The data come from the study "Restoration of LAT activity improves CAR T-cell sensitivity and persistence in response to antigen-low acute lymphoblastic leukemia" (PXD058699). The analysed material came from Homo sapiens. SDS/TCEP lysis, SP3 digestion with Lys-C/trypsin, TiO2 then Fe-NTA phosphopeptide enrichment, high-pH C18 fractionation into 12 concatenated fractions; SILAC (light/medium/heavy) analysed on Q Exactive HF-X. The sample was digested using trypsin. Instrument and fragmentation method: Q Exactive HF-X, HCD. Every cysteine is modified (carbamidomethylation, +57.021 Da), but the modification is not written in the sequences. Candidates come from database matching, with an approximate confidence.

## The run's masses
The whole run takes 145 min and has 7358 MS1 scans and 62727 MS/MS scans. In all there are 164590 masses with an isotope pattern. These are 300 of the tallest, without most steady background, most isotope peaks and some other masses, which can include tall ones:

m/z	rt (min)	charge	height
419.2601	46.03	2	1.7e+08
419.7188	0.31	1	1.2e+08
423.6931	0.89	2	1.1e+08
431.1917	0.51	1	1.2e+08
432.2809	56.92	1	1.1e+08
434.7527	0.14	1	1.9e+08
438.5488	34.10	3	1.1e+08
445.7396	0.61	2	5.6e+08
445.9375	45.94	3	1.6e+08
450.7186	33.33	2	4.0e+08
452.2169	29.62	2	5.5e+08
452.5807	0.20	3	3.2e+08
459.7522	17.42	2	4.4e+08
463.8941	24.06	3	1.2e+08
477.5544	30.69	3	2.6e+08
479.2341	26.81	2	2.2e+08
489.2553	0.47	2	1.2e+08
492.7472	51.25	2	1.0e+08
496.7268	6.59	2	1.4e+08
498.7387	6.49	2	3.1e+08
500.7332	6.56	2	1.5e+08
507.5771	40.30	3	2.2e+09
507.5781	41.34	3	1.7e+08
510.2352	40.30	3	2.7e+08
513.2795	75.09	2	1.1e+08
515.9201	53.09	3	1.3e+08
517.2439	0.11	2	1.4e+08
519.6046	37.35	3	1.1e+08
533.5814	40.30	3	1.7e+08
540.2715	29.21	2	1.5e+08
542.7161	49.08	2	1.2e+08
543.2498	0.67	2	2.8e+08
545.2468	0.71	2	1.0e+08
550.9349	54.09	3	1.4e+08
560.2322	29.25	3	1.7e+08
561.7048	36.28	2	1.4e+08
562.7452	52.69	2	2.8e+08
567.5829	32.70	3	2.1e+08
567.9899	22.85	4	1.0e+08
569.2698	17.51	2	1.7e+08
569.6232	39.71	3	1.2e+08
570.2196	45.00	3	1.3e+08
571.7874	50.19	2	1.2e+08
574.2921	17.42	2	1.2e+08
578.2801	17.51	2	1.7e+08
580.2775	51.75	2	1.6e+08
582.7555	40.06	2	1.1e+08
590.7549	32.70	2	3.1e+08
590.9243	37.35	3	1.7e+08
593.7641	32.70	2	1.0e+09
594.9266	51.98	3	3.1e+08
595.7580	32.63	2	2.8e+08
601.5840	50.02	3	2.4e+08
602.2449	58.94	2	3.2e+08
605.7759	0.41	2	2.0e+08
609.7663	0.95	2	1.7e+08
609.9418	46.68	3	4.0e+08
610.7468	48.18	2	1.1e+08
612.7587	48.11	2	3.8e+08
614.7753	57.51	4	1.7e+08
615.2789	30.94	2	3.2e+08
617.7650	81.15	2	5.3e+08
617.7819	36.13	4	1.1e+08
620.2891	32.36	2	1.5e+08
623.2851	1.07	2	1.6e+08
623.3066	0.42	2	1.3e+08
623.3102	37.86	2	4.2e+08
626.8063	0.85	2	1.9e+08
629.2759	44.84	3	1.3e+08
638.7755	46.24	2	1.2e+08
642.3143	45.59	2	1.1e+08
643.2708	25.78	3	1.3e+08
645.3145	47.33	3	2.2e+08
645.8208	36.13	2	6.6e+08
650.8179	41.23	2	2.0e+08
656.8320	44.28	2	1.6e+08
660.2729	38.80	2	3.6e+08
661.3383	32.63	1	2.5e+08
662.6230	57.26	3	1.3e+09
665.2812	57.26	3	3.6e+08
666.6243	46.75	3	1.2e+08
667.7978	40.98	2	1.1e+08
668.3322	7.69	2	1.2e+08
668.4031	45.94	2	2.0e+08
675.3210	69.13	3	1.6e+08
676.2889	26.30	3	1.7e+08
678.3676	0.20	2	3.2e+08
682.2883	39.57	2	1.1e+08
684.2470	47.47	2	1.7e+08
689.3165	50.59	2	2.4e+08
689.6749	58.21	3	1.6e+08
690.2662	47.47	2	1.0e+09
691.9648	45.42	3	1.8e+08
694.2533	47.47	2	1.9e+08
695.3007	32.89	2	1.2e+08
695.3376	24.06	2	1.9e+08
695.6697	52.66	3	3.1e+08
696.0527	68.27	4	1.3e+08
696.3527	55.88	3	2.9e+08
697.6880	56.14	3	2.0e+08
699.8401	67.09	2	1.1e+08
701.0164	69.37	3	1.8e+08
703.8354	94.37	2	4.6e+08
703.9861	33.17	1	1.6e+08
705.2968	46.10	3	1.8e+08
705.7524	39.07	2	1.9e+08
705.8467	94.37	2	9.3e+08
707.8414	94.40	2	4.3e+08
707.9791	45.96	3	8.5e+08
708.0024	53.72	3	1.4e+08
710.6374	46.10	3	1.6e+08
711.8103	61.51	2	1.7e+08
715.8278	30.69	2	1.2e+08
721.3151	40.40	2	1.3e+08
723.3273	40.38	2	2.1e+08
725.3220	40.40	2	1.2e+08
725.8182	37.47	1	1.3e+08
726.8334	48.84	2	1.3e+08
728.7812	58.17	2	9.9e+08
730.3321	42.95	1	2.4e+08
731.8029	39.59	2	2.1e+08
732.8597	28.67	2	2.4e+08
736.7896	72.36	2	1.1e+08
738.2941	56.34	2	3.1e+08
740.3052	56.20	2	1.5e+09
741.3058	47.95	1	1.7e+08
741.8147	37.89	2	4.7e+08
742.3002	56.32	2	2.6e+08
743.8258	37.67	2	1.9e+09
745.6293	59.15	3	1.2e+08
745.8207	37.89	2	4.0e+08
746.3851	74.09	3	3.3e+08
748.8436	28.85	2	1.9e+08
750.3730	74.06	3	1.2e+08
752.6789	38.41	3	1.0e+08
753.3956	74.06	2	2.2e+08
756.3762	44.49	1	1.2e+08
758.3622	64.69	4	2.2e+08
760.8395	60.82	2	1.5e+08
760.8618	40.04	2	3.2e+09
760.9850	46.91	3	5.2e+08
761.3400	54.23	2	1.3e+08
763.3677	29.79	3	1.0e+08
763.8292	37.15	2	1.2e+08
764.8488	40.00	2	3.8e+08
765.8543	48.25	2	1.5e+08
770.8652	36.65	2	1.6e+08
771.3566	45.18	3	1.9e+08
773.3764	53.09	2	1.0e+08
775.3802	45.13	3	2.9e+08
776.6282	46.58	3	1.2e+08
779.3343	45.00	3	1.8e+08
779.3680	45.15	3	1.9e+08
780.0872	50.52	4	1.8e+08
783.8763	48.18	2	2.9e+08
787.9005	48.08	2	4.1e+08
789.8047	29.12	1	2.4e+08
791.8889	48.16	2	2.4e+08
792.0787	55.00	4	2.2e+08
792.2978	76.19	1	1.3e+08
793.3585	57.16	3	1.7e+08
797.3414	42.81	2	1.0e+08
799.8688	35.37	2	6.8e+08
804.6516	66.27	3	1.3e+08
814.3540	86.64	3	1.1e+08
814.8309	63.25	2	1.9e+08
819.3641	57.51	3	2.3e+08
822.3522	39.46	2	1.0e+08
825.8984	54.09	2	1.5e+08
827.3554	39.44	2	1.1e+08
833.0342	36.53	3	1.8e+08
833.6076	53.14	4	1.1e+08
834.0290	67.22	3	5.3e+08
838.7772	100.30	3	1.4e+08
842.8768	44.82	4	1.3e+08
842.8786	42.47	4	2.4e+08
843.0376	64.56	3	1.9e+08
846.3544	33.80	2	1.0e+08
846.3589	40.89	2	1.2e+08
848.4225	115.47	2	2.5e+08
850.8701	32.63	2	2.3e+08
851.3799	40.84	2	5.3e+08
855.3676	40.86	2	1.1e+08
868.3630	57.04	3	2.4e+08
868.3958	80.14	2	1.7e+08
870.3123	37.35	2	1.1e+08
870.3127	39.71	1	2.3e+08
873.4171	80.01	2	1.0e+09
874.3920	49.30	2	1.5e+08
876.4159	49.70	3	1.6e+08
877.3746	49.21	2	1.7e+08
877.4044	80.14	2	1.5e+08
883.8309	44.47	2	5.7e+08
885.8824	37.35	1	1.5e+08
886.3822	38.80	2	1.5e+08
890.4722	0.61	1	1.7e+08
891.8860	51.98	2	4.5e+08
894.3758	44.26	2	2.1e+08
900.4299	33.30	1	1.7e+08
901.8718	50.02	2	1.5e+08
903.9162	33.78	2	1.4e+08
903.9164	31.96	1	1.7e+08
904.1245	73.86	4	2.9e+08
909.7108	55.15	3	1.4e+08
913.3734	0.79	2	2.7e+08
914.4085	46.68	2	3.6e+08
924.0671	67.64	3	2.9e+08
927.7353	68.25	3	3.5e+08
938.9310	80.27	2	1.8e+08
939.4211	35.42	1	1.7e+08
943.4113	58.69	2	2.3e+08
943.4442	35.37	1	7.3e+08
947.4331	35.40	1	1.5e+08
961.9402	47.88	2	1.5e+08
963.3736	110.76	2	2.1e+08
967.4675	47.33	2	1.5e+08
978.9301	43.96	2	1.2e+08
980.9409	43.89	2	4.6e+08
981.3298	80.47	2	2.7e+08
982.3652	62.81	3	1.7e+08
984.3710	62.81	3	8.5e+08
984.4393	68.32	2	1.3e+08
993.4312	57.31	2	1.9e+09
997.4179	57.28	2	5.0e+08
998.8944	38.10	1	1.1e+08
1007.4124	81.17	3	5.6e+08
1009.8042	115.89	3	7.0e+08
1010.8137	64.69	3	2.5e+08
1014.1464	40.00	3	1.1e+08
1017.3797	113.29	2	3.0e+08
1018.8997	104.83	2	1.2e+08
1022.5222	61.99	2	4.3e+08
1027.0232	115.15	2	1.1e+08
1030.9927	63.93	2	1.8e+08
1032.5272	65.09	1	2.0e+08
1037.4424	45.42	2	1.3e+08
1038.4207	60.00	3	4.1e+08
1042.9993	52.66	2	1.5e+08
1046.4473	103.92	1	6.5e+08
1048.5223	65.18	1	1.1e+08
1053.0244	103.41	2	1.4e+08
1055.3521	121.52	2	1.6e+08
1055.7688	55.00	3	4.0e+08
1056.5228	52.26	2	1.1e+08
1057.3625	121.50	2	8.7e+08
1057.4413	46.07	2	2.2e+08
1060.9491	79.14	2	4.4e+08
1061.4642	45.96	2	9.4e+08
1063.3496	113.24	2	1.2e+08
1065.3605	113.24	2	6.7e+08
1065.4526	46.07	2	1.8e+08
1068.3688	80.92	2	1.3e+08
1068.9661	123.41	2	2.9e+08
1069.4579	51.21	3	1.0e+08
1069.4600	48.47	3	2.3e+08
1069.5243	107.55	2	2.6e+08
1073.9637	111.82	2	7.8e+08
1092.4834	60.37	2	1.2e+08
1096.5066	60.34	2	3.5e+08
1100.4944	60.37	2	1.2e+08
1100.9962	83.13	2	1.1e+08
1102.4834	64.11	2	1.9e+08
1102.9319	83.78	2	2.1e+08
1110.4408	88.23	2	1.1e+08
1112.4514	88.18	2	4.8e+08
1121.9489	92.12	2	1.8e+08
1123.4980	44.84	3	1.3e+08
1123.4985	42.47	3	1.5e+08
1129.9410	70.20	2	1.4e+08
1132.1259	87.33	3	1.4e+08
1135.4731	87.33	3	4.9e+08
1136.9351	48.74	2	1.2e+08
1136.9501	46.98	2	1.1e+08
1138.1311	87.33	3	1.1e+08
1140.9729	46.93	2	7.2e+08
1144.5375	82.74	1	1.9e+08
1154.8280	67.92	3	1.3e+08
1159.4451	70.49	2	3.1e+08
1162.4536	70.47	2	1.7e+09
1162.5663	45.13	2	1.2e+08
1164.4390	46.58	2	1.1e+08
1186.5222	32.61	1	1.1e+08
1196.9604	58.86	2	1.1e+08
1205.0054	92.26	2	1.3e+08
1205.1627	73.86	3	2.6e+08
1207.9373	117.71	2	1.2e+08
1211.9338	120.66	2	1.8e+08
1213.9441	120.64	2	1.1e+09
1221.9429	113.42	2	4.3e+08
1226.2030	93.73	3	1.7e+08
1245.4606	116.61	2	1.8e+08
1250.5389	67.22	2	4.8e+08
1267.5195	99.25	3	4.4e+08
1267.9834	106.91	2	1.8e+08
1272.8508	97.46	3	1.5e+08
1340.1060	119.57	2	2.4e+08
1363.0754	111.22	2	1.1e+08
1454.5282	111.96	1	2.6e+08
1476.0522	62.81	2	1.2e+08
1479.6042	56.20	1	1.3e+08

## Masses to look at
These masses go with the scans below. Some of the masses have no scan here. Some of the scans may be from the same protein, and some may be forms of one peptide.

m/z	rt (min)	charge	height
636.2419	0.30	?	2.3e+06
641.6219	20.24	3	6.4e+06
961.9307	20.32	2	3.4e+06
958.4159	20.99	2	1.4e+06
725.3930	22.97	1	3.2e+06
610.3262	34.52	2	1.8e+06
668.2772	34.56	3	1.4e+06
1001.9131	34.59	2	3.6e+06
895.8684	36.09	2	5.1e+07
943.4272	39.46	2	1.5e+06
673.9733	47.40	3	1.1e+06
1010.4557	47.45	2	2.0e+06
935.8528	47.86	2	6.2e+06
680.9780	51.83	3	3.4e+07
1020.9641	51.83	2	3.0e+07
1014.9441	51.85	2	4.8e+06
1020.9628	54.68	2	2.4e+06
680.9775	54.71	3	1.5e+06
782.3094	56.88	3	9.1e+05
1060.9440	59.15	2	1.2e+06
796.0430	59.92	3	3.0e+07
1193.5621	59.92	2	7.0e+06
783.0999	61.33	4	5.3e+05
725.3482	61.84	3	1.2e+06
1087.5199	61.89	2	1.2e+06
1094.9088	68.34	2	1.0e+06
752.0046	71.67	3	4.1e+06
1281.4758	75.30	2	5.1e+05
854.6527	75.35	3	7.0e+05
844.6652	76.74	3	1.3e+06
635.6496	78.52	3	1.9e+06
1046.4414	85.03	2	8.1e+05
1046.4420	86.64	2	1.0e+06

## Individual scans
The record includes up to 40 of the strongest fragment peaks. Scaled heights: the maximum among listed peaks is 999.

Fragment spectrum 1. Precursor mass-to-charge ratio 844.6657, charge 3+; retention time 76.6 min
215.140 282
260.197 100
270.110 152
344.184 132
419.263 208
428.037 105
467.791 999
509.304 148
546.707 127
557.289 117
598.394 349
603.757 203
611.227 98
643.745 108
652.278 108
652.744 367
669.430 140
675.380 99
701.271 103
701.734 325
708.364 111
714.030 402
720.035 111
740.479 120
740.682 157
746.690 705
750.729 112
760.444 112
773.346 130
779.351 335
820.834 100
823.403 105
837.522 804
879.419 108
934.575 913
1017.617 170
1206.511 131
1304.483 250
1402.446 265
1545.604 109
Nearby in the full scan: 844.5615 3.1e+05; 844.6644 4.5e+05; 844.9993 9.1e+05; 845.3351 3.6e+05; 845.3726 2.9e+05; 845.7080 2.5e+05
Proposed peptide: KRES(+79.97)ES(+79.97)ES(+79.97)DET(+79.97)PPAAPQLIK
Confidence: 0.75
Other contenders: -
Protein: H/ACA ribonucleoprotein complex subunit DKC1 (DKC1, O60832), if the peptide is right
Peak labels:
260.197: y2
419.263: y8^2+
467.791: y9^2+
509.304: y10-H3PO4^2+
598.394: y5
669.430: y6
750.729: b11-H3PO4^2+
837.522: y8
934.575: y9
1017.617: y10-H3PO4

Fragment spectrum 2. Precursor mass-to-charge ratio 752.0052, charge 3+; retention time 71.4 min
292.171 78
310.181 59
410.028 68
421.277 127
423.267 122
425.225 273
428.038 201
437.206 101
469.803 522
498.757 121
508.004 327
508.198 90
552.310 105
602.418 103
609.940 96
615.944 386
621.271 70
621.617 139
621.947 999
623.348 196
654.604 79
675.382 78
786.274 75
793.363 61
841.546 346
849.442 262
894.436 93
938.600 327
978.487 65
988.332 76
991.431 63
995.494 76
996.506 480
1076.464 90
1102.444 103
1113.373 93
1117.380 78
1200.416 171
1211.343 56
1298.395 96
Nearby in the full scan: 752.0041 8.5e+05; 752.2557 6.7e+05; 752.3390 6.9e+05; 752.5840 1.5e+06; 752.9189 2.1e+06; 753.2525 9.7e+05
Proposed peptide: R(+6.02)ES(+79.97)ES(+79.97)ESDETPPAAPQLIK(+4.03)
Confidence: 0.50
Other contenders: R(+6.02)ES(+79.97)ESES(+79.97)DETPPAAPQLIK(+4.03), probability 0.25; R(+6.02)ESES(+79.97)ES(+79.97)DETPPAAPQLIK(+4.03), probability 0.15
The doubt is over which residue is modified.
Protein: H/ACA ribonucleoprotein complex subunit DKC1 (DKC1, O60832)
Peak labels (top candidate):
292.171: b2
421.277: y8^2+
469.803: y9^2+
602.418: y5
786.274: b6-H3PO4
841.546: y8
938.600: y9
988.332: b8-H3PO4
1117.380: b9-H3PO4
1298.395: b10-H2O

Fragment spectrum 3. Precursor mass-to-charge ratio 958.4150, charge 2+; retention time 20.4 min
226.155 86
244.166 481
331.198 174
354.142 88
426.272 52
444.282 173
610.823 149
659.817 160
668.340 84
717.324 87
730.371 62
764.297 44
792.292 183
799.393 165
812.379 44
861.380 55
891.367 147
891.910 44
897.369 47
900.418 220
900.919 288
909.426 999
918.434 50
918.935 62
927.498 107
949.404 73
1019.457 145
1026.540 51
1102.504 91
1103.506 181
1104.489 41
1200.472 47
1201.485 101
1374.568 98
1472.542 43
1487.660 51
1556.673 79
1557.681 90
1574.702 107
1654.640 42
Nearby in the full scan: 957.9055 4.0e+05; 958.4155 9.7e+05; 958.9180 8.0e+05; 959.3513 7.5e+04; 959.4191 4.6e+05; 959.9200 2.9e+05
Proposed peptide: AGLESGAEPGDGDS(+79.97)DTTKK picked at isotope +1
Confidence: 0.25
Other contenders: AGLESGAEPGDGDSDT(+79.97)TKK picked at isotope +1, probability 0.15; AGLESGAEPGDGDSDTT(+79.97)KK picked at isotope +1, probability 0.15
The doubt is over which residue is modified.
Protein: H/ACA ribonucleoprotein complex subunit DKC1 (DKC1, O60832), if the peptide is right
Peak labels (top candidate):
764.297: y15-NH3^2+
812.379: b9
949.404: precursor-NH3^2+
1102.504: y11-H3PO4
1103.506: y11-H3PO4 isotope
1200.472: y11
1201.485: y11 isotope

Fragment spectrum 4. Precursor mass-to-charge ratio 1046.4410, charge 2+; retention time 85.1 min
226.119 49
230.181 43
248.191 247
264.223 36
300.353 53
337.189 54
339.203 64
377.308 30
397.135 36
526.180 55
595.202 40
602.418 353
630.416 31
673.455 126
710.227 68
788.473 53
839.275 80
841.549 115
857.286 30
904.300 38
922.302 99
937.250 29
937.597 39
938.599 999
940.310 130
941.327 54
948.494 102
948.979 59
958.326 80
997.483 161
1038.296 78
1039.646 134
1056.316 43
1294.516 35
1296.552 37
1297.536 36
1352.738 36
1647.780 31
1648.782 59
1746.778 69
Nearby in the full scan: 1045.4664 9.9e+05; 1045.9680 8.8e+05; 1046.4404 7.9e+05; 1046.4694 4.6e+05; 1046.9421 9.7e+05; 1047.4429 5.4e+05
Proposed peptide: ESES(+79.97)ES(+79.97)DETPPAAPQLIK(+4.03)
Confidence: 0.85
Other contenders: ES(+79.97)ESES(+79.97)DETPPAAPQLIK(+4.03), probability 0.10
The doubt is over which residue is modified.
Protein: H/ACA ribonucleoprotein complex subunit DKC1 (DKC1, O60832)
Peak labels (top candidate):
226.119: internal-PQ
264.223: y2
337.189: internal-PPAA
339.203: internal-PQL
377.308: y3
602.418: y5
673.455: y6
841.549: y8
938.599: y9
1039.646: y10
1056.316: b9-H3PO4
1352.738: y13-H3PO4
1648.782: y15-H3PO4

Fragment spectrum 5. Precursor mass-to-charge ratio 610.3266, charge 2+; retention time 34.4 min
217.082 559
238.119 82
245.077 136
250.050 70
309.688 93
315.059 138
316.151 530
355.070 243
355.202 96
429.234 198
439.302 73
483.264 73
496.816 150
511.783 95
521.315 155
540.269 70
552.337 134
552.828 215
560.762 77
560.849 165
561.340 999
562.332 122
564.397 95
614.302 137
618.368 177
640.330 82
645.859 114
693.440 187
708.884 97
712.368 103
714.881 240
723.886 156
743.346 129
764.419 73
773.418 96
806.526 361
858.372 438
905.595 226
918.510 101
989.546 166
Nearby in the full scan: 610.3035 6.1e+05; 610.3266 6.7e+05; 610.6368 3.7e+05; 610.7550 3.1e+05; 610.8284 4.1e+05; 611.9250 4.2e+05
Proposed peptide: K(+4.03)AK(+4.03)EVELVS(+79.97)E
Confidence: 0.99
Other contenders: -
Protein: H/ACA ribonucleoprotein complex subunit DKC1 (DKC1, O60832)
Peak labels:
217.082: y2-H3PO4
315.059: y2
316.151: y3-H3PO4
429.234: y4-H3PO4
561.340: precursor-H3PO4^2+
564.397: b5
693.440: b6
806.526: b7
905.595: b8
918.510: y8-H3PO4
989.546: y9-H3PO4

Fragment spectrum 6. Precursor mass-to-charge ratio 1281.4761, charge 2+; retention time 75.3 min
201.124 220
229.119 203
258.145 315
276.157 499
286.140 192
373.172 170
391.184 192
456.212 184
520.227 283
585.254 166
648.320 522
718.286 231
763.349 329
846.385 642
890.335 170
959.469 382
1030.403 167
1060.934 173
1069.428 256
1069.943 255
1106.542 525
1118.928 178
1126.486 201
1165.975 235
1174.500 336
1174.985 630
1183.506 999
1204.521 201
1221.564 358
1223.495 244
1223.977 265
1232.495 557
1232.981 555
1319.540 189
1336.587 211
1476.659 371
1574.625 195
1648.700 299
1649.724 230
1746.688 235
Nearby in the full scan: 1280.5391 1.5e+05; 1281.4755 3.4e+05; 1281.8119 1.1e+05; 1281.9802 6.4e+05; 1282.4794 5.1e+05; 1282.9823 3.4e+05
Proposed peptide: DLGSTEDGDGT(+79.97)DDFLT(+79.97)DKEDEK
Confidence: 0.98
Other contenders: -
Protein: Surfeit locus protein 2 (SURF2, Q15527)
Peak labels:
201.124: a2
229.119: b2
258.145: a3
276.157: y2
286.140: b3
373.172: b4
391.184: y3
456.212: b5-H2O
520.227: y4
585.254: b6-H2O
648.320: y5
718.286: b7
763.349: y6
846.385: y7-H3PO4
890.335: b9
959.469: y8-H3PO4
1030.403: b11-H3PO4
1106.542: y9-H3PO4
1204.521: y9
1221.564: y10-H3PO4
1232.495: precursor-H3PO4^2+
1319.540: y10
1336.587: y11-H3PO4
1574.625: y13-H3PO4
1746.688: y15-H3PO4

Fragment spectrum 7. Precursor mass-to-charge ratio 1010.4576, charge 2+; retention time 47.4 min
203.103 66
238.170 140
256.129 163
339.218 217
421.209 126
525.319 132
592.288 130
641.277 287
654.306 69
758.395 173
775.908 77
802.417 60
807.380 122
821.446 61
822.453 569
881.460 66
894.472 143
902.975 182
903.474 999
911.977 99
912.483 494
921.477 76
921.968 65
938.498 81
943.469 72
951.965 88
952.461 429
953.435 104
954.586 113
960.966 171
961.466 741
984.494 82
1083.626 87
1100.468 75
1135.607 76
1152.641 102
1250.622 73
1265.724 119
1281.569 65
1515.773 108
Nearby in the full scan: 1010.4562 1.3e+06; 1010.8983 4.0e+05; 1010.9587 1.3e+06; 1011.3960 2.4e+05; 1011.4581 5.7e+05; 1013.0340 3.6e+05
Proposed peptide: TTAS(+79.97)SELS(+79.97)EK(+4.03)PAESVTSK(+4.03)
Confidence: 0.55
Other contenders: TTASS(+79.97)ELS(+79.97)EK(+4.03)PAESVTSK(+4.03), probability 0.30; T(+79.97)TASSELS(+79.97)EK(+4.03)PAESVTSK(+4.03), probability 0.05
The doubt is over which residue is modified.
Protein: Centromere protein U (CENPU, Q71F23)
Peak labels (top candidate):
203.103: b2
238.170: y2
256.129: b3-H2O
339.218: y3
525.319: y5
822.453: y8
954.586: y9
961.466: precursor-H3PO4^2+
1083.626: y10
1100.468: b10-H3PO4
1152.641: y11-H3PO4
1250.622: y11
1265.724: y12-H3PO4

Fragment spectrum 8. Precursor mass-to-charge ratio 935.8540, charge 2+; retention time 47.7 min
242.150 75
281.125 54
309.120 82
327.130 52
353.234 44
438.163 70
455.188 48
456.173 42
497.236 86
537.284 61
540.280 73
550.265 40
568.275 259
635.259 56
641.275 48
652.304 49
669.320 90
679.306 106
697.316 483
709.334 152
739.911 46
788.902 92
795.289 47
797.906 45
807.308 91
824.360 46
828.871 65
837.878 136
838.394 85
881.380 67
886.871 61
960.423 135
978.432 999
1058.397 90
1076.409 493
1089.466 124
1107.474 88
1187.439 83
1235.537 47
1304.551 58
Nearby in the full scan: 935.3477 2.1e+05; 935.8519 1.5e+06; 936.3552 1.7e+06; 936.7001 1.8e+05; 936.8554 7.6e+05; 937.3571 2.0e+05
Proposed peptide: AGLES(+79.97)GAEPGDGDS(+79.97)DTTK(+4.03)
Confidence: 0.90
Other contenders: -
Protein: H/ACA ribonucleoprotein complex subunit DKC1 (DKC1, O60832)
Peak labels:
242.150: b3
327.130: internal-PGDG
353.234: y3
497.236: b6-H3PO4
537.284: y5-H3PO4
568.275: b7-H3PO4
635.259: y5
652.304: y6-H3PO4
697.316: b8-H3PO4
709.334: y7-H3PO4
795.289: b8
807.308: y7
824.360: y8-H3PO4
881.380: y9-H3PO4
886.871: precursor-H3PO4^2+
978.432: y10-H3PO4
1058.397: y10-H2O
1076.409: y10
1107.474: y11-H3PO4
1187.439: y11-H2O
1235.537: y13-H3PO4

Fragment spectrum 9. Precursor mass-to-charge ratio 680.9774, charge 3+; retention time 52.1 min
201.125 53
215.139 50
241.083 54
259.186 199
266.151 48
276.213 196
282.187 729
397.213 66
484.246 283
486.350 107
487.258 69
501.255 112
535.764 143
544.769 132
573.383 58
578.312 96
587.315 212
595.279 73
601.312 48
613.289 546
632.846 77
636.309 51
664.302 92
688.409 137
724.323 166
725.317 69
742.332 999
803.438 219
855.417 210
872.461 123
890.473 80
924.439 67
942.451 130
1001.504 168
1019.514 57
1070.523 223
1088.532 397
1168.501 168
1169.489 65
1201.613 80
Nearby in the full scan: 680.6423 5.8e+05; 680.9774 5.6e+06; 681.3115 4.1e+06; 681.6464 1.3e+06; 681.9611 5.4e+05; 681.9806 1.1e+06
Proposed peptide: LR(+6.02)PISDDS(+79.97)ESIEESDTR(+6.02)
Confidence: 0.90
Other contenders: LR(+6.02)PISDDSES(+79.97)IEESDTR(+6.02), probability 0.10
The doubt is over which residue is modified.
Protein: Centromere protein U (CENPU, Q71F23)
Peak labels (top candidate):
201.125: internal-IS
259.186: b2-NH3
276.213: b2
282.187: y2
397.213: y3
484.246: y4
486.350: b4
501.255: b9-H3PO4^2+
544.769: b10-H3PO4^2+
573.383: b5
595.279: y5-H2O
601.312: b11-H3PO4^2+
613.289: y5
688.409: b6
724.323: y6-H2O
742.332: y6
803.438: b7
855.417: y7
872.461: b8-H3PO4
924.439: y8-H2O
942.451: y8
1001.504: b9-H3PO4
1088.532: b10-H3PO4
1168.501: b10-H2O
1169.489: b10-NH3
1201.613: b11-H3PO4

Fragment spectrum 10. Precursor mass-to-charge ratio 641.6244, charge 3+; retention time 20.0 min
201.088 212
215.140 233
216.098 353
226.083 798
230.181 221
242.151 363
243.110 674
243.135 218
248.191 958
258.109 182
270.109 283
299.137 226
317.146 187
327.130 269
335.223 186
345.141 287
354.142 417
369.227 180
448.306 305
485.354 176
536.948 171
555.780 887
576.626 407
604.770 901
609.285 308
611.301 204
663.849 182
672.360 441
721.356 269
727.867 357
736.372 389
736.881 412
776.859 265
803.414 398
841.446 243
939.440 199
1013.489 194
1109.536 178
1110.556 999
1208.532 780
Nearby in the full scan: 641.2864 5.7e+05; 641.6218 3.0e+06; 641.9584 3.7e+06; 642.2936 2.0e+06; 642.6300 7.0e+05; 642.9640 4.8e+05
Proposed peptide: AGLESGAEPGDGDS(+79.97)DTTK(+4.03)K(+4.03)
Confidence: 0.85
Other contenders: -
Protein: H/ACA ribonucleoprotein complex subunit DKC1 (DKC1, O60832)
Peak labels:
216.098: internal-SGA
242.151: b3
258.109: internal-GAE
270.109: internal-PGD
327.130: internal-PGDG
335.223: internal-TTK(+4.03)
345.141: internal-ESGA
485.354: y4
555.780: y11-H3PO4^2+
604.770: y11^2+
841.446: y8-H3PO4
1110.556: y11-H3PO4
1208.532: y11

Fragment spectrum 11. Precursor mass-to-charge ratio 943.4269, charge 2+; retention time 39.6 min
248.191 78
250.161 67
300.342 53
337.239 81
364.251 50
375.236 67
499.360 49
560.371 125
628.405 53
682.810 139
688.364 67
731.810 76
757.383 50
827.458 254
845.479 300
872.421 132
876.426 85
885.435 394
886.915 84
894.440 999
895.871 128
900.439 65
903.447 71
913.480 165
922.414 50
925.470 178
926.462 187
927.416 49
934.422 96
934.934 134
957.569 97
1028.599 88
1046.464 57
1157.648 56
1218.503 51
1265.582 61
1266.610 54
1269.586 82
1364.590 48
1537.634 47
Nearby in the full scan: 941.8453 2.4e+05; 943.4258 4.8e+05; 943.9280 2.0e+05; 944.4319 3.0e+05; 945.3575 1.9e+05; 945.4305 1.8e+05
Proposed peptide: none found

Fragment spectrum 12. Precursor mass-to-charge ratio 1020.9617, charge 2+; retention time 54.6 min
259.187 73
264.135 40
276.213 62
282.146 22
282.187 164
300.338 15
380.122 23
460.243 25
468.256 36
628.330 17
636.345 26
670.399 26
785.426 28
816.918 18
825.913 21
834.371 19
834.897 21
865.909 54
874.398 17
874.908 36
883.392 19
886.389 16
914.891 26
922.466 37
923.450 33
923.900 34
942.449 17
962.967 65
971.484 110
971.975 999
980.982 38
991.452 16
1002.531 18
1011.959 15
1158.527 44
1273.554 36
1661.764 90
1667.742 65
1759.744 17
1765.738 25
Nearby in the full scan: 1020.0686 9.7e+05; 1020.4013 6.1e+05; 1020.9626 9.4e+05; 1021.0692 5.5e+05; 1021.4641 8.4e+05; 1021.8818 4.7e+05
Same neutral mass as scan 9, at another charge, but 3 min later. A modification may sit on another residue here, which would move the fragments between the two sites. The peaks in common include that scan's b2, y2 and y8.
Proposed peptide: LR(+6.02)PIS(+79.97)DDSESIEESDTR(+6.02)
Confidence: 0.90
Other contenders: -
Protein: Centromere protein U (CENPU, Q71F23)
Peak labels:
259.187: b2-NH3
276.213: b2
282.187: y2
670.399: b6-H3PO4
785.426: b7-H3PO4
834.371: y15-H3PO4^2+
942.449: y8
971.975: precursor-H3PO4^2+
1011.959: precursor-H2O^2+
1158.527: y10
1273.554: y11
1661.764: b15-H3PO4
1667.742: y15-H3PO4
1759.744: b15

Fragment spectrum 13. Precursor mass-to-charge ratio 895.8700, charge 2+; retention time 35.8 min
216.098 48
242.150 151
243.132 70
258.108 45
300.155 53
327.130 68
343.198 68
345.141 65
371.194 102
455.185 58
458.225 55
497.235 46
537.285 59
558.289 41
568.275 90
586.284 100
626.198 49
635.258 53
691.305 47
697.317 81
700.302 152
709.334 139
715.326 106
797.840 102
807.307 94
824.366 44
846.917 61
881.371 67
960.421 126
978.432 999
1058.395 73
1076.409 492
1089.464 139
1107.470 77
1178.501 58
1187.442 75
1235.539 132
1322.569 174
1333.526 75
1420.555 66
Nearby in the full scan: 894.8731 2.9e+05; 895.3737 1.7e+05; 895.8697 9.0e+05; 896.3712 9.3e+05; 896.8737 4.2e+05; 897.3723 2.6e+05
Proposed peptide: AGLESGAEPGDGDSDTT(+79.97)K(+4.03)
Confidence: 0.40
Other contenders: AGLESGAEPGDGDS(+79.97)DTTK(+4.03), probability 0.35; AGLESGAEPGDGDSDT(+79.97)TK(+4.03), probability 0.25
The doubt is over which residue is modified.
Protein: H/ACA ribonucleoprotein complex subunit DKC1 (DKC1, O60832)
Peak labels (top candidate):
216.098: internal-SGA
242.150: b3
243.132: internal-LE
258.108: internal-GAE
300.155: internal-GLE
327.130: internal-PGDG
343.198: a4
345.141: internal-ESGA
371.194: b4
458.225: b5
497.235: b6-H2O
537.285: y5-H3PO4
558.289: a7
568.275: b7-H2O
586.284: b7
635.258: y5
697.317: b8-H2O
709.334: y7-H3PO4
715.326: b8
807.307: y7
824.366: y8-H3PO4
881.371: y9-H3PO4
978.432: y10-H3PO4
1058.395: y10-H2O
1076.409: y10
1107.470: y11-H3PO4
1187.442: y11-H2O
1235.539: y13-H3PO4
1322.569: y14-H3PO4
1420.555: y14

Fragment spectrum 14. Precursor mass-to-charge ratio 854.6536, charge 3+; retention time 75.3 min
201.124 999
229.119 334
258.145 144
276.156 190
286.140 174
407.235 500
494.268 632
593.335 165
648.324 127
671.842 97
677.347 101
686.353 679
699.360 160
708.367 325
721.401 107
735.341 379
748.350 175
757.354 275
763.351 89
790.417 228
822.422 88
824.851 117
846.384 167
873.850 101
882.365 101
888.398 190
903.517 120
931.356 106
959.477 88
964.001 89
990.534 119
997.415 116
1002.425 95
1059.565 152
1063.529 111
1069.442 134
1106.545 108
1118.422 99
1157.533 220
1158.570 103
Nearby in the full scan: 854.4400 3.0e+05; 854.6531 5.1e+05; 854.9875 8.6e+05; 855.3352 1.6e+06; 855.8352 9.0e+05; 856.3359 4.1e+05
The same neutral mass as scan 6, at another charge and at about the same time. Recurring here: scan 6's b2, b3, y2, y5 and y6.
Proposed peptide: DLGSTEDGDGT(+79.97)DDFLT(+79.97)DKEDEK
Confidence: 0.85
Other contenders: -
Protein: Surfeit locus protein 2 (SURF2, Q15527)
Peak labels:
201.124: a2
229.119: b2
258.145: a3
276.156: y2
286.140: b3
648.324: y5
763.351: y6
846.384: y7-H3PO4
873.850: y15-H3PO4^2+
931.356: y16-H3PO4^2+
959.477: y8-H3PO4
1106.545: y9-H3PO4
1118.422: y20-H3PO4^2+

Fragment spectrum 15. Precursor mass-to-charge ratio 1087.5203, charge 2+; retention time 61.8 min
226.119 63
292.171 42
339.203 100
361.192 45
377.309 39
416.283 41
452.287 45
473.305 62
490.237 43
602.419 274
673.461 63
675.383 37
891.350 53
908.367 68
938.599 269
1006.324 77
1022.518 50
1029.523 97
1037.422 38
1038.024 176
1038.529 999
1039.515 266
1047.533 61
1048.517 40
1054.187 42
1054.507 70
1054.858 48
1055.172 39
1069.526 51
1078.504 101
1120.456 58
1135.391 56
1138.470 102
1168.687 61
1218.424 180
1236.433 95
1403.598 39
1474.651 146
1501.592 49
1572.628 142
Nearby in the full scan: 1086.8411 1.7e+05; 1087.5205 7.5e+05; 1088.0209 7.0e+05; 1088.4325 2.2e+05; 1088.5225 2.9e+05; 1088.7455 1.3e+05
Compared with scan 4, the neutral mass is about 82.16 Da heavier. Shared peaks include that scan's y3, y5, y6 and y9.
Proposed peptide: R(+6.02)ES(+79.97)ESESDETPPAAPQLIK(+4.03)
Confidence: 0.85
Other contenders: R(+6.02)ESESES(+79.97)DETPPAAPQLIK(+4.03), probability 0.05; R(+6.02)ESES(+79.97)ESDETPPAAPQLIK(+4.03), probability 0.05
The doubt is over which residue is modified.
Protein: H/ACA ribonucleoprotein complex subunit DKC1 (DKC1, O60832)
Peak labels (top candidate):
226.119: internal-PQ
292.171: b2
339.203: internal-PQL
361.192: b3-H3PO4
377.309: y3
452.287: internal-PQLI
490.237: b4-H3PO4
602.419: y5
673.461: y6
908.367: b8-H3PO4
938.599: y9
1037.422: b9-H3PO4
1038.529: precursor-H3PO4^2+
1078.504: precursor-H2O^2+
1135.391: b9
1138.470: b10-H3PO4
1168.687: y11
1218.424: b10-H2O
1236.433: b10
1403.598: b13-H3PO4
1474.651: b14-H3PO4
1501.592: b13
1572.628: b14

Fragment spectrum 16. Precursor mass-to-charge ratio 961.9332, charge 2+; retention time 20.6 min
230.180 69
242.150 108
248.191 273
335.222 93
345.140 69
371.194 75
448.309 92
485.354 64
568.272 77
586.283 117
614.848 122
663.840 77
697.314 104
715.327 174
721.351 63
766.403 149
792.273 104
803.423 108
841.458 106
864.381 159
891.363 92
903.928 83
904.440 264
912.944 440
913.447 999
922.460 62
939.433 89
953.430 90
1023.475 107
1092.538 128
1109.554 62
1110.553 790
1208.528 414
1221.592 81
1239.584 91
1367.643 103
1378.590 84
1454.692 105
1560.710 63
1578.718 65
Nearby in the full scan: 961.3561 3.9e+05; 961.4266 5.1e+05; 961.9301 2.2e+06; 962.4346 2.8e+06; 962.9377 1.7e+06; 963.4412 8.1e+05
The same neutral mass as scan 10, at another charge. Recurring here: scan 10's b3, y4 and y11.
Proposed peptide: AGLESGAEPGDGDS(+79.97)DTTK(+4.03)K(+4.03)
Confidence: 0.85
Other contenders: -
Protein: H/ACA ribonucleoprotein complex subunit DKC1 (DKC1, O60832)
Peak labels:
242.150: b3
335.222: internal-TTK(+4.03)
345.140: internal-ESGA
371.194: b4
485.354: y4
568.272: b7-H2O
586.283: b7
697.314: b8-H2O
715.327: b8
841.458: y8-H3PO4
912.944: precursor-H3PO4^2+
939.433: y8
1110.553: y11-H3PO4
1208.528: y11
1367.643: y14-H3PO4
1454.692: y15-H3PO4

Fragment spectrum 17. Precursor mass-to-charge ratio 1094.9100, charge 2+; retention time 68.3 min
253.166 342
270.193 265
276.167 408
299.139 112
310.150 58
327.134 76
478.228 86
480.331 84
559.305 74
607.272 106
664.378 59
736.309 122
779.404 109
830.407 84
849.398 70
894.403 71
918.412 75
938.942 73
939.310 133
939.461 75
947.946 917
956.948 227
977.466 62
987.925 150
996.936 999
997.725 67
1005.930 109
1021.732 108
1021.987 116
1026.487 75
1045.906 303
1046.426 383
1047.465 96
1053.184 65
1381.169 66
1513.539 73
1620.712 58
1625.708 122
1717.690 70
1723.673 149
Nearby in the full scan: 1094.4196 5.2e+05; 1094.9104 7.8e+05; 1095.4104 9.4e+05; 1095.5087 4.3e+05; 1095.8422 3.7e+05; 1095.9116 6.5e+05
Proposed peptide: LRPIS(+79.97)DDS(+79.97)ES(+79.97)IEESDTR
Confidence: 0.95
Other contenders: -
Protein: Centromere protein U (CENPU, Q71F23)
Peak labels:
253.166: b2-NH3
270.193: b2
276.167: y2
478.228: y4
480.331: b4
607.272: y5
664.378: b6-H3PO4
736.309: y6
779.404: b7-H3PO4
849.398: y7
918.412: y8-H3PO4
1047.465: y9-H3PO4

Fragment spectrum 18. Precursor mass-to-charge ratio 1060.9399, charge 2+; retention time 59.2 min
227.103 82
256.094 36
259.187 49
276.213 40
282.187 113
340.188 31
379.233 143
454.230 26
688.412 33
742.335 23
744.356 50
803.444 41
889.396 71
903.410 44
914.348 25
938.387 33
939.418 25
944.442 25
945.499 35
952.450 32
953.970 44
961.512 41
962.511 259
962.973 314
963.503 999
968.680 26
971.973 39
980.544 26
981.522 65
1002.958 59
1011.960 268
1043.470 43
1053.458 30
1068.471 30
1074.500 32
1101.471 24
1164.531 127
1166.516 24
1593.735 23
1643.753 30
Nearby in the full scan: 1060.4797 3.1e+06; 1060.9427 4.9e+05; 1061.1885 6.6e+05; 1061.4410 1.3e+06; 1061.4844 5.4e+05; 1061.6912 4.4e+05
Against scan 9, this peptide measures about 79.95 Da heavier. The peaks in common include that scan's b2, b6, b7, y2 and y6.
Proposed peptide: LR(+6.02)PISDDS(+79.97)ES(+79.97)IEESDTR(+6.02)
Confidence: 0.65
Other contenders: LR(+6.02)PISDDS(+79.97)ESIEES(+79.97)DTR(+6.02), probability 0.10
The doubt is over which residue is modified.
Protein: Centromere protein U (CENPU, Q71F23), if the peptide is right
Peak labels (top candidate):
259.187: b2-NH3
276.213: b2
282.187: y2
688.412: b6
742.335: y6
803.444: b7
914.348: y15-H2O^2+
1011.960: precursor-H3PO4^2+

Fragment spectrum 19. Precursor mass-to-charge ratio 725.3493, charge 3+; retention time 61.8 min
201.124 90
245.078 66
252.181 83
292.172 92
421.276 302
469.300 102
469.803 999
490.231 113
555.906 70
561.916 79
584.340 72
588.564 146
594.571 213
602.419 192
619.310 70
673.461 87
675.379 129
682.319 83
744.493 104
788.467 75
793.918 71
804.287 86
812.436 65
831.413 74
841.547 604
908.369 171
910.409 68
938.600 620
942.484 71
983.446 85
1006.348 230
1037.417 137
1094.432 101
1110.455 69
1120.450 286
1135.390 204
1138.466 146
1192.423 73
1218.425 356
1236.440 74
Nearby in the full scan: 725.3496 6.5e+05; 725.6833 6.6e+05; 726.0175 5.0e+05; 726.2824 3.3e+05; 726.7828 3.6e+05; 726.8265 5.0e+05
Same neutral mass as scan 15, at another charge and at about the same time. The peaks in common include that scan's b2, b9, b10, y5, y6 and y9.
Proposed peptide: R(+6.02)ES(+79.97)ESESDETPPAAPQLIK(+4.03)
Confidence: 0.75
Other contenders: R(+6.02)ESES(+79.97)ESDETPPAAPQLIK(+4.03), probability 0.20
The doubt is over which residue is modified.
Protein: H/ACA ribonucleoprotein complex subunit DKC1 (DKC1, O60832)
Peak labels (top candidate):
245.078: internal-DE
292.172: b2
421.276: y8^2+
469.803: y9^2+
490.231: b4-H3PO4
602.419: y5
673.461: y6
744.493: y7
793.918: y15^2+
804.287: b6
841.547: y8
908.369: b8-H3PO4
938.600: y9
1006.348: b8
1037.417: b9-H3PO4
1135.390: b9
1138.466: b10-H3PO4
1218.425: b10-H2O
1236.440: b10

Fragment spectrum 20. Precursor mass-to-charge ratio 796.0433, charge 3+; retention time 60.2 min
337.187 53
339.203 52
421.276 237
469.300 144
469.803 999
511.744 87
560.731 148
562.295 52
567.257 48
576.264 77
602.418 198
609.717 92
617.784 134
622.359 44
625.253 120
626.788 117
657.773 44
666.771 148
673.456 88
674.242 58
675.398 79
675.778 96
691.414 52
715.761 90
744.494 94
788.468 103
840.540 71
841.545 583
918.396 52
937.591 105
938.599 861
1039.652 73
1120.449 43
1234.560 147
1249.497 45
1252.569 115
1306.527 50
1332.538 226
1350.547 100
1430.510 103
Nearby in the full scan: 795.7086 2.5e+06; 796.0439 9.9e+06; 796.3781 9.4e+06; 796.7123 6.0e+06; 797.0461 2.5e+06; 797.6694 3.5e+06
Against scan 15, this peptide measures about 212.08 Da heavier. Shared peaks include that scan's y5, y6 and y9.
Proposed peptide: K(+4.03)R(+6.02)ES(+79.97)ES(+79.97)ESDETPPAAPQLIK(+4.03)
Confidence: 0.60
Other contenders: K(+4.03)R(+6.02)ES(+79.97)ESES(+79.97)DETPPAAPQLIK(+4.03), probability 0.20; K(+4.03)R(+6.02)ESES(+79.97)ES(+79.97)DETPPAAPQLIK(+4.03), probability 0.05
The doubt is over which residue is modified.
Protein: H/ACA ribonucleoprotein complex subunit DKC1 (DKC1, O60832)
Peak labels (top candidate):
337.187: internal-PPAA
339.203: internal-PQL
421.276: y8^2+
469.803: y9^2+
560.731: b9-H3PO4^2+
602.418: y5
609.717: b9^2+
622.359: b5-H3PO4
625.253: b10-H3PO4^2+
673.456: y6
674.242: b10^2+
675.778: b11-H3PO4^2+
715.761: b11-H2O^2+
744.494: y7
841.545: y8
918.396: b7-H3PO4
938.599: y9
1039.652: y10
1120.449: b9-H3PO4
1249.497: b10-H3PO4
1350.547: b11-H3PO4
1430.510: b11-H2O

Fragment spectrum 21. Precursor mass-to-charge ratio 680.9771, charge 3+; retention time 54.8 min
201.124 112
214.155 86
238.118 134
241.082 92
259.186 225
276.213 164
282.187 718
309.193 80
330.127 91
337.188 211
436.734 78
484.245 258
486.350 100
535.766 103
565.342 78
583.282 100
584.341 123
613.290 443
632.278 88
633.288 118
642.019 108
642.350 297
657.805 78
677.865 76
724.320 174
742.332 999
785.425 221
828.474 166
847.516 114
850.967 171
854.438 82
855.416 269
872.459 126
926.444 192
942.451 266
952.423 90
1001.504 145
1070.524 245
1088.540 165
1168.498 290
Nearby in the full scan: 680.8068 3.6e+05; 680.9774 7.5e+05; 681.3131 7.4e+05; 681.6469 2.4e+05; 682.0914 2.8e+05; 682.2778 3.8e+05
The same neutral mass as scan 12, in a different charge state and at about the same time. Shared peaks include scan 12's b2, y2 and y8.
Proposed peptide: LR(+6.02)PIS(+79.97)DDSESIEESDTR(+6.02)
Confidence: 0.98
Other contenders: -
Protein: Centromere protein U (CENPU, Q71F23)
Peak labels:
201.124: internal-SI
259.186: b2-NH3
276.213: b2
282.187: y2
436.734: b8-H3PO4^2+
484.245: y4
486.350: b4
613.290: y5
724.320: y6-H2O
742.332: y6
785.425: b7-H3PO4
855.416: y7
872.459: b8-H3PO4
942.451: y8
952.423: b8-H2O
1001.504: b9-H3PO4
1088.540: b10-H3PO4
1168.498: b10-H2O

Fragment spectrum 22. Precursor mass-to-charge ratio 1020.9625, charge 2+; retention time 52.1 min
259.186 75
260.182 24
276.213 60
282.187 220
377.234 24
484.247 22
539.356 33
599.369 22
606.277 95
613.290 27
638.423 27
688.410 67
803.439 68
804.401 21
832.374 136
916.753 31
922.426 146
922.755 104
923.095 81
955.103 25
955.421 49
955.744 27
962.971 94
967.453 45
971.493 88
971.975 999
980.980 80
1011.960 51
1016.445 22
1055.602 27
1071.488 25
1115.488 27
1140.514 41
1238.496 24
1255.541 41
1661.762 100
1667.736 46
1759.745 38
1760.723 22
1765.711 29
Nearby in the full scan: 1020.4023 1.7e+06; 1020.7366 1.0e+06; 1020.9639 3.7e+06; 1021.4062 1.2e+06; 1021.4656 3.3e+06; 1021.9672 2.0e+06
Same neutral mass as scan 9, at another charge and at about the same time. Recurring here: that scan's b2, b6, b7, y2, y4 and y5.
Proposed peptide: LR(+6.02)PISDDS(+79.97)ESIEESDTR(+6.02)
Confidence: 0.80
Other contenders: LR(+6.02)PISDDSES(+79.97)IEESDTR(+6.02), probability 0.10
The doubt is over which residue is modified.
Protein: Centromere protein U (CENPU, Q71F23)
Peak labels (top candidate):
259.186: b2-NH3
260.182: internal-R(+6.02)P
276.213: b2
282.187: y2
484.247: y4
613.290: y5
688.410: b6
803.439: b7
955.421: y16-H2O^2+
971.975: precursor-H3PO4^2+
1011.960: precursor-H2O^2+
1071.488: y9
1140.514: y10-H3PO4
1238.496: y10
1255.541: y11-H3PO4
1661.762: b15-H3PO4
1667.736: y15-H3PO4
1759.745: b15
1765.711: y15

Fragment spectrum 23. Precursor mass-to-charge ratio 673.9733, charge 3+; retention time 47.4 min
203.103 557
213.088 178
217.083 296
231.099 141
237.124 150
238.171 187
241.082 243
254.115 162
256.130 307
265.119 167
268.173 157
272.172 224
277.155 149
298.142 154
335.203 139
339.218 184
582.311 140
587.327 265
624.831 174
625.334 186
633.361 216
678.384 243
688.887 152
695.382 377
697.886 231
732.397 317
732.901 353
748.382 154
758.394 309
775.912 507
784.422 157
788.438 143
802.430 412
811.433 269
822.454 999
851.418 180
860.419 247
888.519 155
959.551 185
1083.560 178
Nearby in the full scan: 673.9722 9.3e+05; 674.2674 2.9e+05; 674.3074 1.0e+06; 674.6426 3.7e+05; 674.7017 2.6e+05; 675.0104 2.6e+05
Proposed peptide: TTAS(+79.97)SELS(+79.97)EK(+4.03)PAESVTSK(+4.03)
Confidence: 0.35
Other contenders: TTASS(+79.97)ELS(+79.97)EK(+4.03)PAESVTSK(+4.03), probability 0.30
The doubt is over which residue is modified.
Protein: Centromere protein U (CENPU, Q71F23), if the peptide is right
Peak labels (top candidate):
203.103: b2
238.171: y2
256.130: b3-H2O
298.142: internal-PAE
339.218: y3
633.361: y12-H3PO4^2+
697.886: y13-H3PO4^2+
822.454: y8
860.419: y16-H3PO4^2+

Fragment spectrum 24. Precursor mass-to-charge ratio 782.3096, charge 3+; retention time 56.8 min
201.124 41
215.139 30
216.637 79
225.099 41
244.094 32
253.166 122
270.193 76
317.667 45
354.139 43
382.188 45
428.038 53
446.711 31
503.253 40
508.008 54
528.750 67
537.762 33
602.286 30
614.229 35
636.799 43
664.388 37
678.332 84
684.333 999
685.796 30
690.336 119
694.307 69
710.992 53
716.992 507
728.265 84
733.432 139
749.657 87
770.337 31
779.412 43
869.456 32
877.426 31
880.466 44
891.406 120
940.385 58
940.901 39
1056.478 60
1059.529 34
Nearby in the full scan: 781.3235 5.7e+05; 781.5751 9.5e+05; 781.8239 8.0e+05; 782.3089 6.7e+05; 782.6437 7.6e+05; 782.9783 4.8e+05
Proposed peptide: LRPIS(+79.97)DDS(+79.97)ES(+79.97)IEESDTRR
Confidence: 0.95
Other contenders: -
Protein: Centromere protein U (CENPU, Q71F23)
Peak labels:
216.637: y3^2+
253.166: b2-NH3
270.193: b2
317.667: y5^2+
382.188: y6^2+
446.711: y7^2+
503.253: y8^2+
537.762: y9-H3PO4^2+
602.286: y10-H3PO4^2+
749.657: precursor-H3PO4^3+
779.412: b7-H3PO4

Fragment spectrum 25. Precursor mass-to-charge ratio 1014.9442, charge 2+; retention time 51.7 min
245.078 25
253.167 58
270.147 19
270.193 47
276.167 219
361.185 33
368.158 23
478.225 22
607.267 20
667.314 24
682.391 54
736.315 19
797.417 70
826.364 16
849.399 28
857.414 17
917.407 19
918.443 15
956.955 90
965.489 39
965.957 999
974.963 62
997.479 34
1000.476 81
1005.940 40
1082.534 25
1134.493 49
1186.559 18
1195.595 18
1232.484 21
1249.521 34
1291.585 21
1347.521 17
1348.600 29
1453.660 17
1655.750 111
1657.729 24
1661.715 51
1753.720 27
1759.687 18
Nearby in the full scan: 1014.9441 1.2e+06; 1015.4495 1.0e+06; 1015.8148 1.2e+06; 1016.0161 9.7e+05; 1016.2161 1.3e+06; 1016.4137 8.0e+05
Against scan 17, this peptide measures about 159.93 Da lighter. Recurring here: scan 17's b2, y2, y4, y5, y6 and y7.
Proposed peptide: LRPISDDSES(+79.97)IEESDTR
Confidence: 0.60
Other contenders: LRPISDDS(+79.97)ESIEESDTR, probability 0.40
The doubt is over which residue is modified.
Protein: Centromere protein U (CENPU, Q71F23)
Peak labels (top candidate):
253.167: b2-NH3
270.193: b2
276.167: y2
478.225: y4
607.267: y5
682.391: b6
736.315: y6
797.417: b7
849.399: y7
965.957: precursor-H3PO4^2+
1005.940: precursor-H2O^2+
1134.493: y10-H3PO4
1195.595: b11-H3PO4
1232.484: y10
1249.521: y11-H3PO4
1655.750: b15-H3PO4
1661.715: y15-H3PO4
1753.720: b15
1759.687: y15

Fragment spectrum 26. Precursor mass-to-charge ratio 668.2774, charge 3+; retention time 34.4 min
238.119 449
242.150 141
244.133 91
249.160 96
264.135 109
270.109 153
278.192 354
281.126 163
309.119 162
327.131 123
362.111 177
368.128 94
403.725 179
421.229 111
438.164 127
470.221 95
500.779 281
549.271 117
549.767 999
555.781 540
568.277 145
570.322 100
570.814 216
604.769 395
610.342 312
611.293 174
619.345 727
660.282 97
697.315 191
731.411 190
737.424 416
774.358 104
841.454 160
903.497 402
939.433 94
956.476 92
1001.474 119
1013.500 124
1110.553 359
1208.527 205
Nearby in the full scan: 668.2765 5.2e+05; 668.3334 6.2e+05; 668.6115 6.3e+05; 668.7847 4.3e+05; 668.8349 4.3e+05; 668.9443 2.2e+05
Relative to scan 16, this peptide measures about 79.96 Da heavier. The peaks in common include scan 16's b3, y8 and y11.
Proposed peptide: AGLES(+79.97)GAEPGDGDS(+79.97)DTTK(+4.03)K(+4.03)
Confidence: 0.50
Other contenders: AGLES(+79.97)GAEPGDGDSDT(+79.97)TK(+4.03)K(+4.03), probability 0.20; AGLES(+79.97)GAEPGDGDSDTT(+79.97)K(+4.03)K(+4.03), probability 0.15
The doubt is over which residue is modified.
Protein: H/ACA ribonucleoprotein complex subunit DKC1 (DKC1, O60832)
Peak labels (top candidate):
242.150: b3
270.109: internal-PGD
327.131: internal-PGDG
421.229: y8-H3PO4^2+
470.221: y8^2+
555.781: y11-H3PO4^2+
568.277: b7-H3PO4
604.769: y11^2+
660.282: y12-H2O^2+
697.315: b8-H3PO4
841.454: y8-H3PO4
939.433: y8
956.476: y9-H3PO4
1013.500: y10-H3PO4
1110.553: y11-H3PO4
1208.527: y11

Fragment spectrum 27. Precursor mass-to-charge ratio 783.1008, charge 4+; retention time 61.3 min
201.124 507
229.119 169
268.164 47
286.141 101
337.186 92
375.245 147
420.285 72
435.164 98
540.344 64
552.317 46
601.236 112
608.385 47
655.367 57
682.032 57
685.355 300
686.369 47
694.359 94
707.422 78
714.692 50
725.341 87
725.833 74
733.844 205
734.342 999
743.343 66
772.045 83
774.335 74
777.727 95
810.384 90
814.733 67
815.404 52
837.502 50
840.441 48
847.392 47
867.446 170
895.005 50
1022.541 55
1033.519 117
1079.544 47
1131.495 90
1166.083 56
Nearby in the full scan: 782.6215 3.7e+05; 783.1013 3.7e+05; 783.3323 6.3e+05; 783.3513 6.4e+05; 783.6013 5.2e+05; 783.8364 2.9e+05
Proposed peptide: DLGS(+79.97)TEDGDGTDDFLT(+79.97)DK(+4.03)EDEK(+4.03)AK(+4.03)PPR(+6.02)
Confidence: 0.45
Other contenders: DLGST(+79.97)EDGDGTDDFLT(+79.97)DK(+4.03)EDEK(+4.03)AK(+4.03)PPR(+6.02), probability 0.25; DLGSTEDGDGT(+79.97)DDFLT(+79.97)DK(+4.03)EDEK(+4.03)AK(+4.03)PPR(+6.02), probability 0.15
The doubt is over which residue is modified.
Protein: Surfeit locus protein 2 (SURF2, Q15527)
Peak labels (top candidate):
201.124: a2
229.119: b2
286.141: b3
375.245: y3
420.285: y7^2+
608.385: y10^2+
895.005: y15-H3PO4^2+

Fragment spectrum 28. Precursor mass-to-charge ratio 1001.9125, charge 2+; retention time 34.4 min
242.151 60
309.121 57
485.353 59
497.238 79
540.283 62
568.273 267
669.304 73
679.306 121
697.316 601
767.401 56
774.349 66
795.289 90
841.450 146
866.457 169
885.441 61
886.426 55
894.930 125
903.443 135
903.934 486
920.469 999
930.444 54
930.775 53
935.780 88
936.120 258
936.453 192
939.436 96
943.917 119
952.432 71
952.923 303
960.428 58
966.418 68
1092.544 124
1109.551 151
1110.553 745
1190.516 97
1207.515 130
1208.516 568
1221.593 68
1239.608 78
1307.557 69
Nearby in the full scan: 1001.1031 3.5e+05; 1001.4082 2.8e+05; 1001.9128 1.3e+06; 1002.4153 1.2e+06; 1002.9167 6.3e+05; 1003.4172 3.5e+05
Against scan 16, the neutral mass is about 79.96 Da heavier. The peaks in common include scan 16's b3, y4, y8 and y11. Shifted by that mass: scan 16's b8 to 795.289.
Proposed peptide: AGLES(+79.97)GAEPGDGDS(+79.97)DTTK(+4.03)K(+4.03)
Confidence: 0.85
Other contenders: -
Protein: H/ACA ribonucleoprotein complex subunit DKC1 (DKC1, O60832)
Peak labels:
242.151: b3
485.353: y4
497.238: b6-H3PO4
568.273: b7-H3PO4
697.316: b8-H3PO4
795.289: b8
841.450: y8-H3PO4
939.436: y8
952.923: precursor-H3PO4^2+
966.418: b11-H3PO4
1110.553: y11-H3PO4
1190.516: y11-H2O
1208.516: y11
1239.608: y12-H3PO4

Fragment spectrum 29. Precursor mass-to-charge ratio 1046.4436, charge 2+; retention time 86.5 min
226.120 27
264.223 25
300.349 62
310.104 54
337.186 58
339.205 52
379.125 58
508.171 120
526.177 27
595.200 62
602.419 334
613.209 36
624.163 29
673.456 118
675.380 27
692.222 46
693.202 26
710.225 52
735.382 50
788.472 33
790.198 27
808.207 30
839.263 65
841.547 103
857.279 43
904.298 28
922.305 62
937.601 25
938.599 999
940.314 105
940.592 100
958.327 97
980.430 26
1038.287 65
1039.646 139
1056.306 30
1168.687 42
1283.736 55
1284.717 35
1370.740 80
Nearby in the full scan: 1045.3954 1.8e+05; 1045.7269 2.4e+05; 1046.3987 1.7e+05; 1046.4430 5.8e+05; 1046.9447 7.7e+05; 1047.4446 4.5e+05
The same precursor as scan 4. A modification may sit on another residue here, which would move the fragments between the two sites. Recurring here: that scan's y2, y5, y6, y8, y9 and y10.
Proposed peptide: ES(+79.97)ES(+79.97)ESDETPPAAPQLIK(+4.03)
Confidence: 0.90
Other contenders: -
Protein: H/ACA ribonucleoprotein complex subunit DKC1 (DKC1, O60832)
Peak labels:
226.120: internal-PQ
264.223: y2
337.186: internal-PPAA
339.205: internal-PQL
602.419: y5
673.456: y6
841.547: y8
938.599: y9
1039.646: y10
1056.306: b9-H3PO4
1168.687: y11
1370.740: y13

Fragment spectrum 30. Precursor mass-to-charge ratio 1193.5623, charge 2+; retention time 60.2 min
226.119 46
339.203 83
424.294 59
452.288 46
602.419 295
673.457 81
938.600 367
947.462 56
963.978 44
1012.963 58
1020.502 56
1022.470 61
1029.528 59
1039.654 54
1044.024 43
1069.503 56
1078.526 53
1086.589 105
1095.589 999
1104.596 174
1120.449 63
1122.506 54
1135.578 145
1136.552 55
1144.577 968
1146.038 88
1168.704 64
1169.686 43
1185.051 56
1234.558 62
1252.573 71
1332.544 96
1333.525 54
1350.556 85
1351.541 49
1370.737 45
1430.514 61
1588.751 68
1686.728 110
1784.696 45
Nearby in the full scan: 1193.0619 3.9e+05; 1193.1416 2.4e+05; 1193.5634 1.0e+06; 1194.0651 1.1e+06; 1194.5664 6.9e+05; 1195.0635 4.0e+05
Against scan 15, this peptide measures about 212.08 Da heavier. Shared peaks include scan 15's y5, y6, y9 and y11. Shifted by that mass: that scan's b14 to 1784.696 (b15 here).
Proposed peptide: K(+4.03)R(+6.02)ES(+79.97)ES(+79.97)ESDETPPAAPQLIK(+4.03)
Confidence: 0.60
Other contenders: K(+4.03)R(+6.02)ES(+79.97)ESES(+79.97)DETPPAAPQLIK(+4.03), probability 0.20; K(+4.03)R(+6.02)ESES(+79.97)ES(+79.97)DETPPAAPQLIK(+4.03), probability 0.15
The doubt is over which residue is modified.
Protein: H/ACA ribonucleoprotein complex subunit DKC1 (DKC1, O60832)
Peak labels (top candidate):
226.119: internal-PQ
339.203: internal-PQL
424.294: b3
452.288: internal-PQLI
602.419: y5
673.457: y6
938.600: y9
1012.963: b18-H3PO4^2+
1039.654: y10
1069.503: b19-H3PO4^2+
1078.526: y19-H3PO4^2+
1120.449: b9-H3PO4
1144.577: precursor-H3PO4^2+
1168.704: y11
1185.051: precursor-NH3^2+
1350.556: b11-H3PO4
1370.737: y13
1430.514: b11-H2O
1686.728: b15-H3PO4
1784.696: b15

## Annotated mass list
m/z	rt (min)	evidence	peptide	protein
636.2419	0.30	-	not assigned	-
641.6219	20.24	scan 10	AGLESGAEPGDGDS(+79.97)DTTK(+4.03)K(+4.03)	DKC1
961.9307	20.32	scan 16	AGLESGAEPGDGDS(+79.97)DTTK(+4.03)K(+4.03)	DKC1
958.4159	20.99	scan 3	AGLESGAEPGDGDS(+79.97)DTTKK picked at isotope +1 (only a guess)	DKC1, if the peptide is right
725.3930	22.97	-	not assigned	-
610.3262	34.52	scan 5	K(+4.03)AK(+4.03)EVELVS(+79.97)E	DKC1
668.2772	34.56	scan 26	AGLES(+79.97)GAEPGDGDS(+79.97)DTTK(+4.03)K(+4.03) (site uncertain)	DKC1
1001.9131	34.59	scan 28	AGLES(+79.97)GAEPGDGDS(+79.97)DTTK(+4.03)K(+4.03)	DKC1
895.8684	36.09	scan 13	AGLESGAEPGDGDSDTT(+79.97)K(+4.03) (site uncertain)	DKC1
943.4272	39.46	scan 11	not assigned	-
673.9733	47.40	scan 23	TTAS(+79.97)SELS(+79.97)EK(+4.03)PAESVTSK(+4.03) (only a guess)	CENPU, if the peptide is right
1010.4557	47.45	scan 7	TTAS(+79.97)SELS(+79.97)EK(+4.03)PAESVTSK(+4.03) (site uncertain)	CENPU
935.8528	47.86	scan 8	AGLES(+79.97)GAEPGDGDS(+79.97)DTTK(+4.03)	DKC1
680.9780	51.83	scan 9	LR(+6.02)PISDDS(+79.97)ESIEESDTR(+6.02) (site uncertain)	CENPU
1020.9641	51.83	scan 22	LR(+6.02)PISDDS(+79.97)ESIEESDTR(+6.02) (site uncertain)	CENPU
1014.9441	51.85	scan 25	LRPISDDSES(+79.97)IEESDTR (site uncertain)	CENPU
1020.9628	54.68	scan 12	LR(+6.02)PIS(+79.97)DDSESIEESDTR(+6.02)	CENPU
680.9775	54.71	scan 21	LR(+6.02)PIS(+79.97)DDSESIEESDTR(+6.02)	CENPU
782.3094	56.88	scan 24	LRPIS(+79.97)DDS(+79.97)ES(+79.97)IEESDTRR	CENPU
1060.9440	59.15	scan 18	LR(+6.02)PISDDS(+79.97)ES(+79.97)IEESDTR(+6.02) (uncertain)	CENPU, if the peptide is right
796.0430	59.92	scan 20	K(+4.03)R(+6.02)ES(+79.97)ES(+79.97)ESDETPPAAPQLIK(+4.03) (site uncertain)	DKC1
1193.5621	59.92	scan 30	K(+4.03)R(+6.02)ES(+79.97)ES(+79.97)ESDETPPAAPQLIK(+4.03) (site uncertain)	DKC1
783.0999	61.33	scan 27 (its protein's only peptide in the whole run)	DLGS(+79.97)TEDGDGTDDFLT(+79.97)DK(+4.03)EDEK(+4.03)AK(+4.03)PPR(+6.02) (site uncertain)	SURF2 (rests on one peptide)
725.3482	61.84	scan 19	R(+6.02)ES(+79.97)ESESDETPPAAPQLIK(+4.03) (site uncertain)	DKC1
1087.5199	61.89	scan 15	R(+6.02)ES(+79.97)ESESDETPPAAPQLIK(+4.03) (site uncertain)	DKC1
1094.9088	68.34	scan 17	LRPIS(+79.97)DDS(+79.97)ES(+79.97)IEESDTR	CENPU
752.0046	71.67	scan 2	R(+6.02)ES(+79.97)ES(+79.97)ESDETPPAAPQLIK(+4.03) (site uncertain)	DKC1
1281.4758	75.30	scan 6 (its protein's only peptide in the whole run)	DLGSTEDGDGT(+79.97)DDFLT(+79.97)DKEDEK	SURF2 (rests on one peptide)
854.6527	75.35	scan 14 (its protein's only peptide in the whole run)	DLGSTEDGDGT(+79.97)DDFLT(+79.97)DKEDEK	SURF2 (rests on one peptide)
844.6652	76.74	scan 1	KRES(+79.97)ES(+79.97)ES(+79.97)DET(+79.97)PPAAPQLIK (uncertain)	DKC1, if the peptide is right
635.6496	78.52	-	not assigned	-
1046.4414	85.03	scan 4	ESES(+79.97)ES(+79.97)DETPPAAPQLIK(+4.03) (site uncertain)	DKC1
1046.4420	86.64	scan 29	ES(+79.97)ES(+79.97)ESDETPPAAPQLIK(+4.03)	DKC1

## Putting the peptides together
- Scans 2, 4, 5, 8, 10, 13, 15, 16, 19, 20, 26, 28, 29 and 30: 6 peptides of H/ACA ribonucleoprotein complex subunit DKC1 (DKC1, O60832). These scans cover residues 448-467, 481-499 and 505-514 of its 514 residues. Scans 1 and 3 may belong here too.
- Scans 6, 14 and 27: 2 peptides of Surfeit locus protein 2 (SURF2, Q15527). These scans cover residues 180-206 of its 256 residues.
- Scans 7, 9, 12, 17, 21, 22, 24 and 25: 3 peptides of Centromere protein U (CENPU, Q71F23). These scans cover residues 132-149 and 167-184 of its 418 residues. Scans 18 and 23 may belong here too.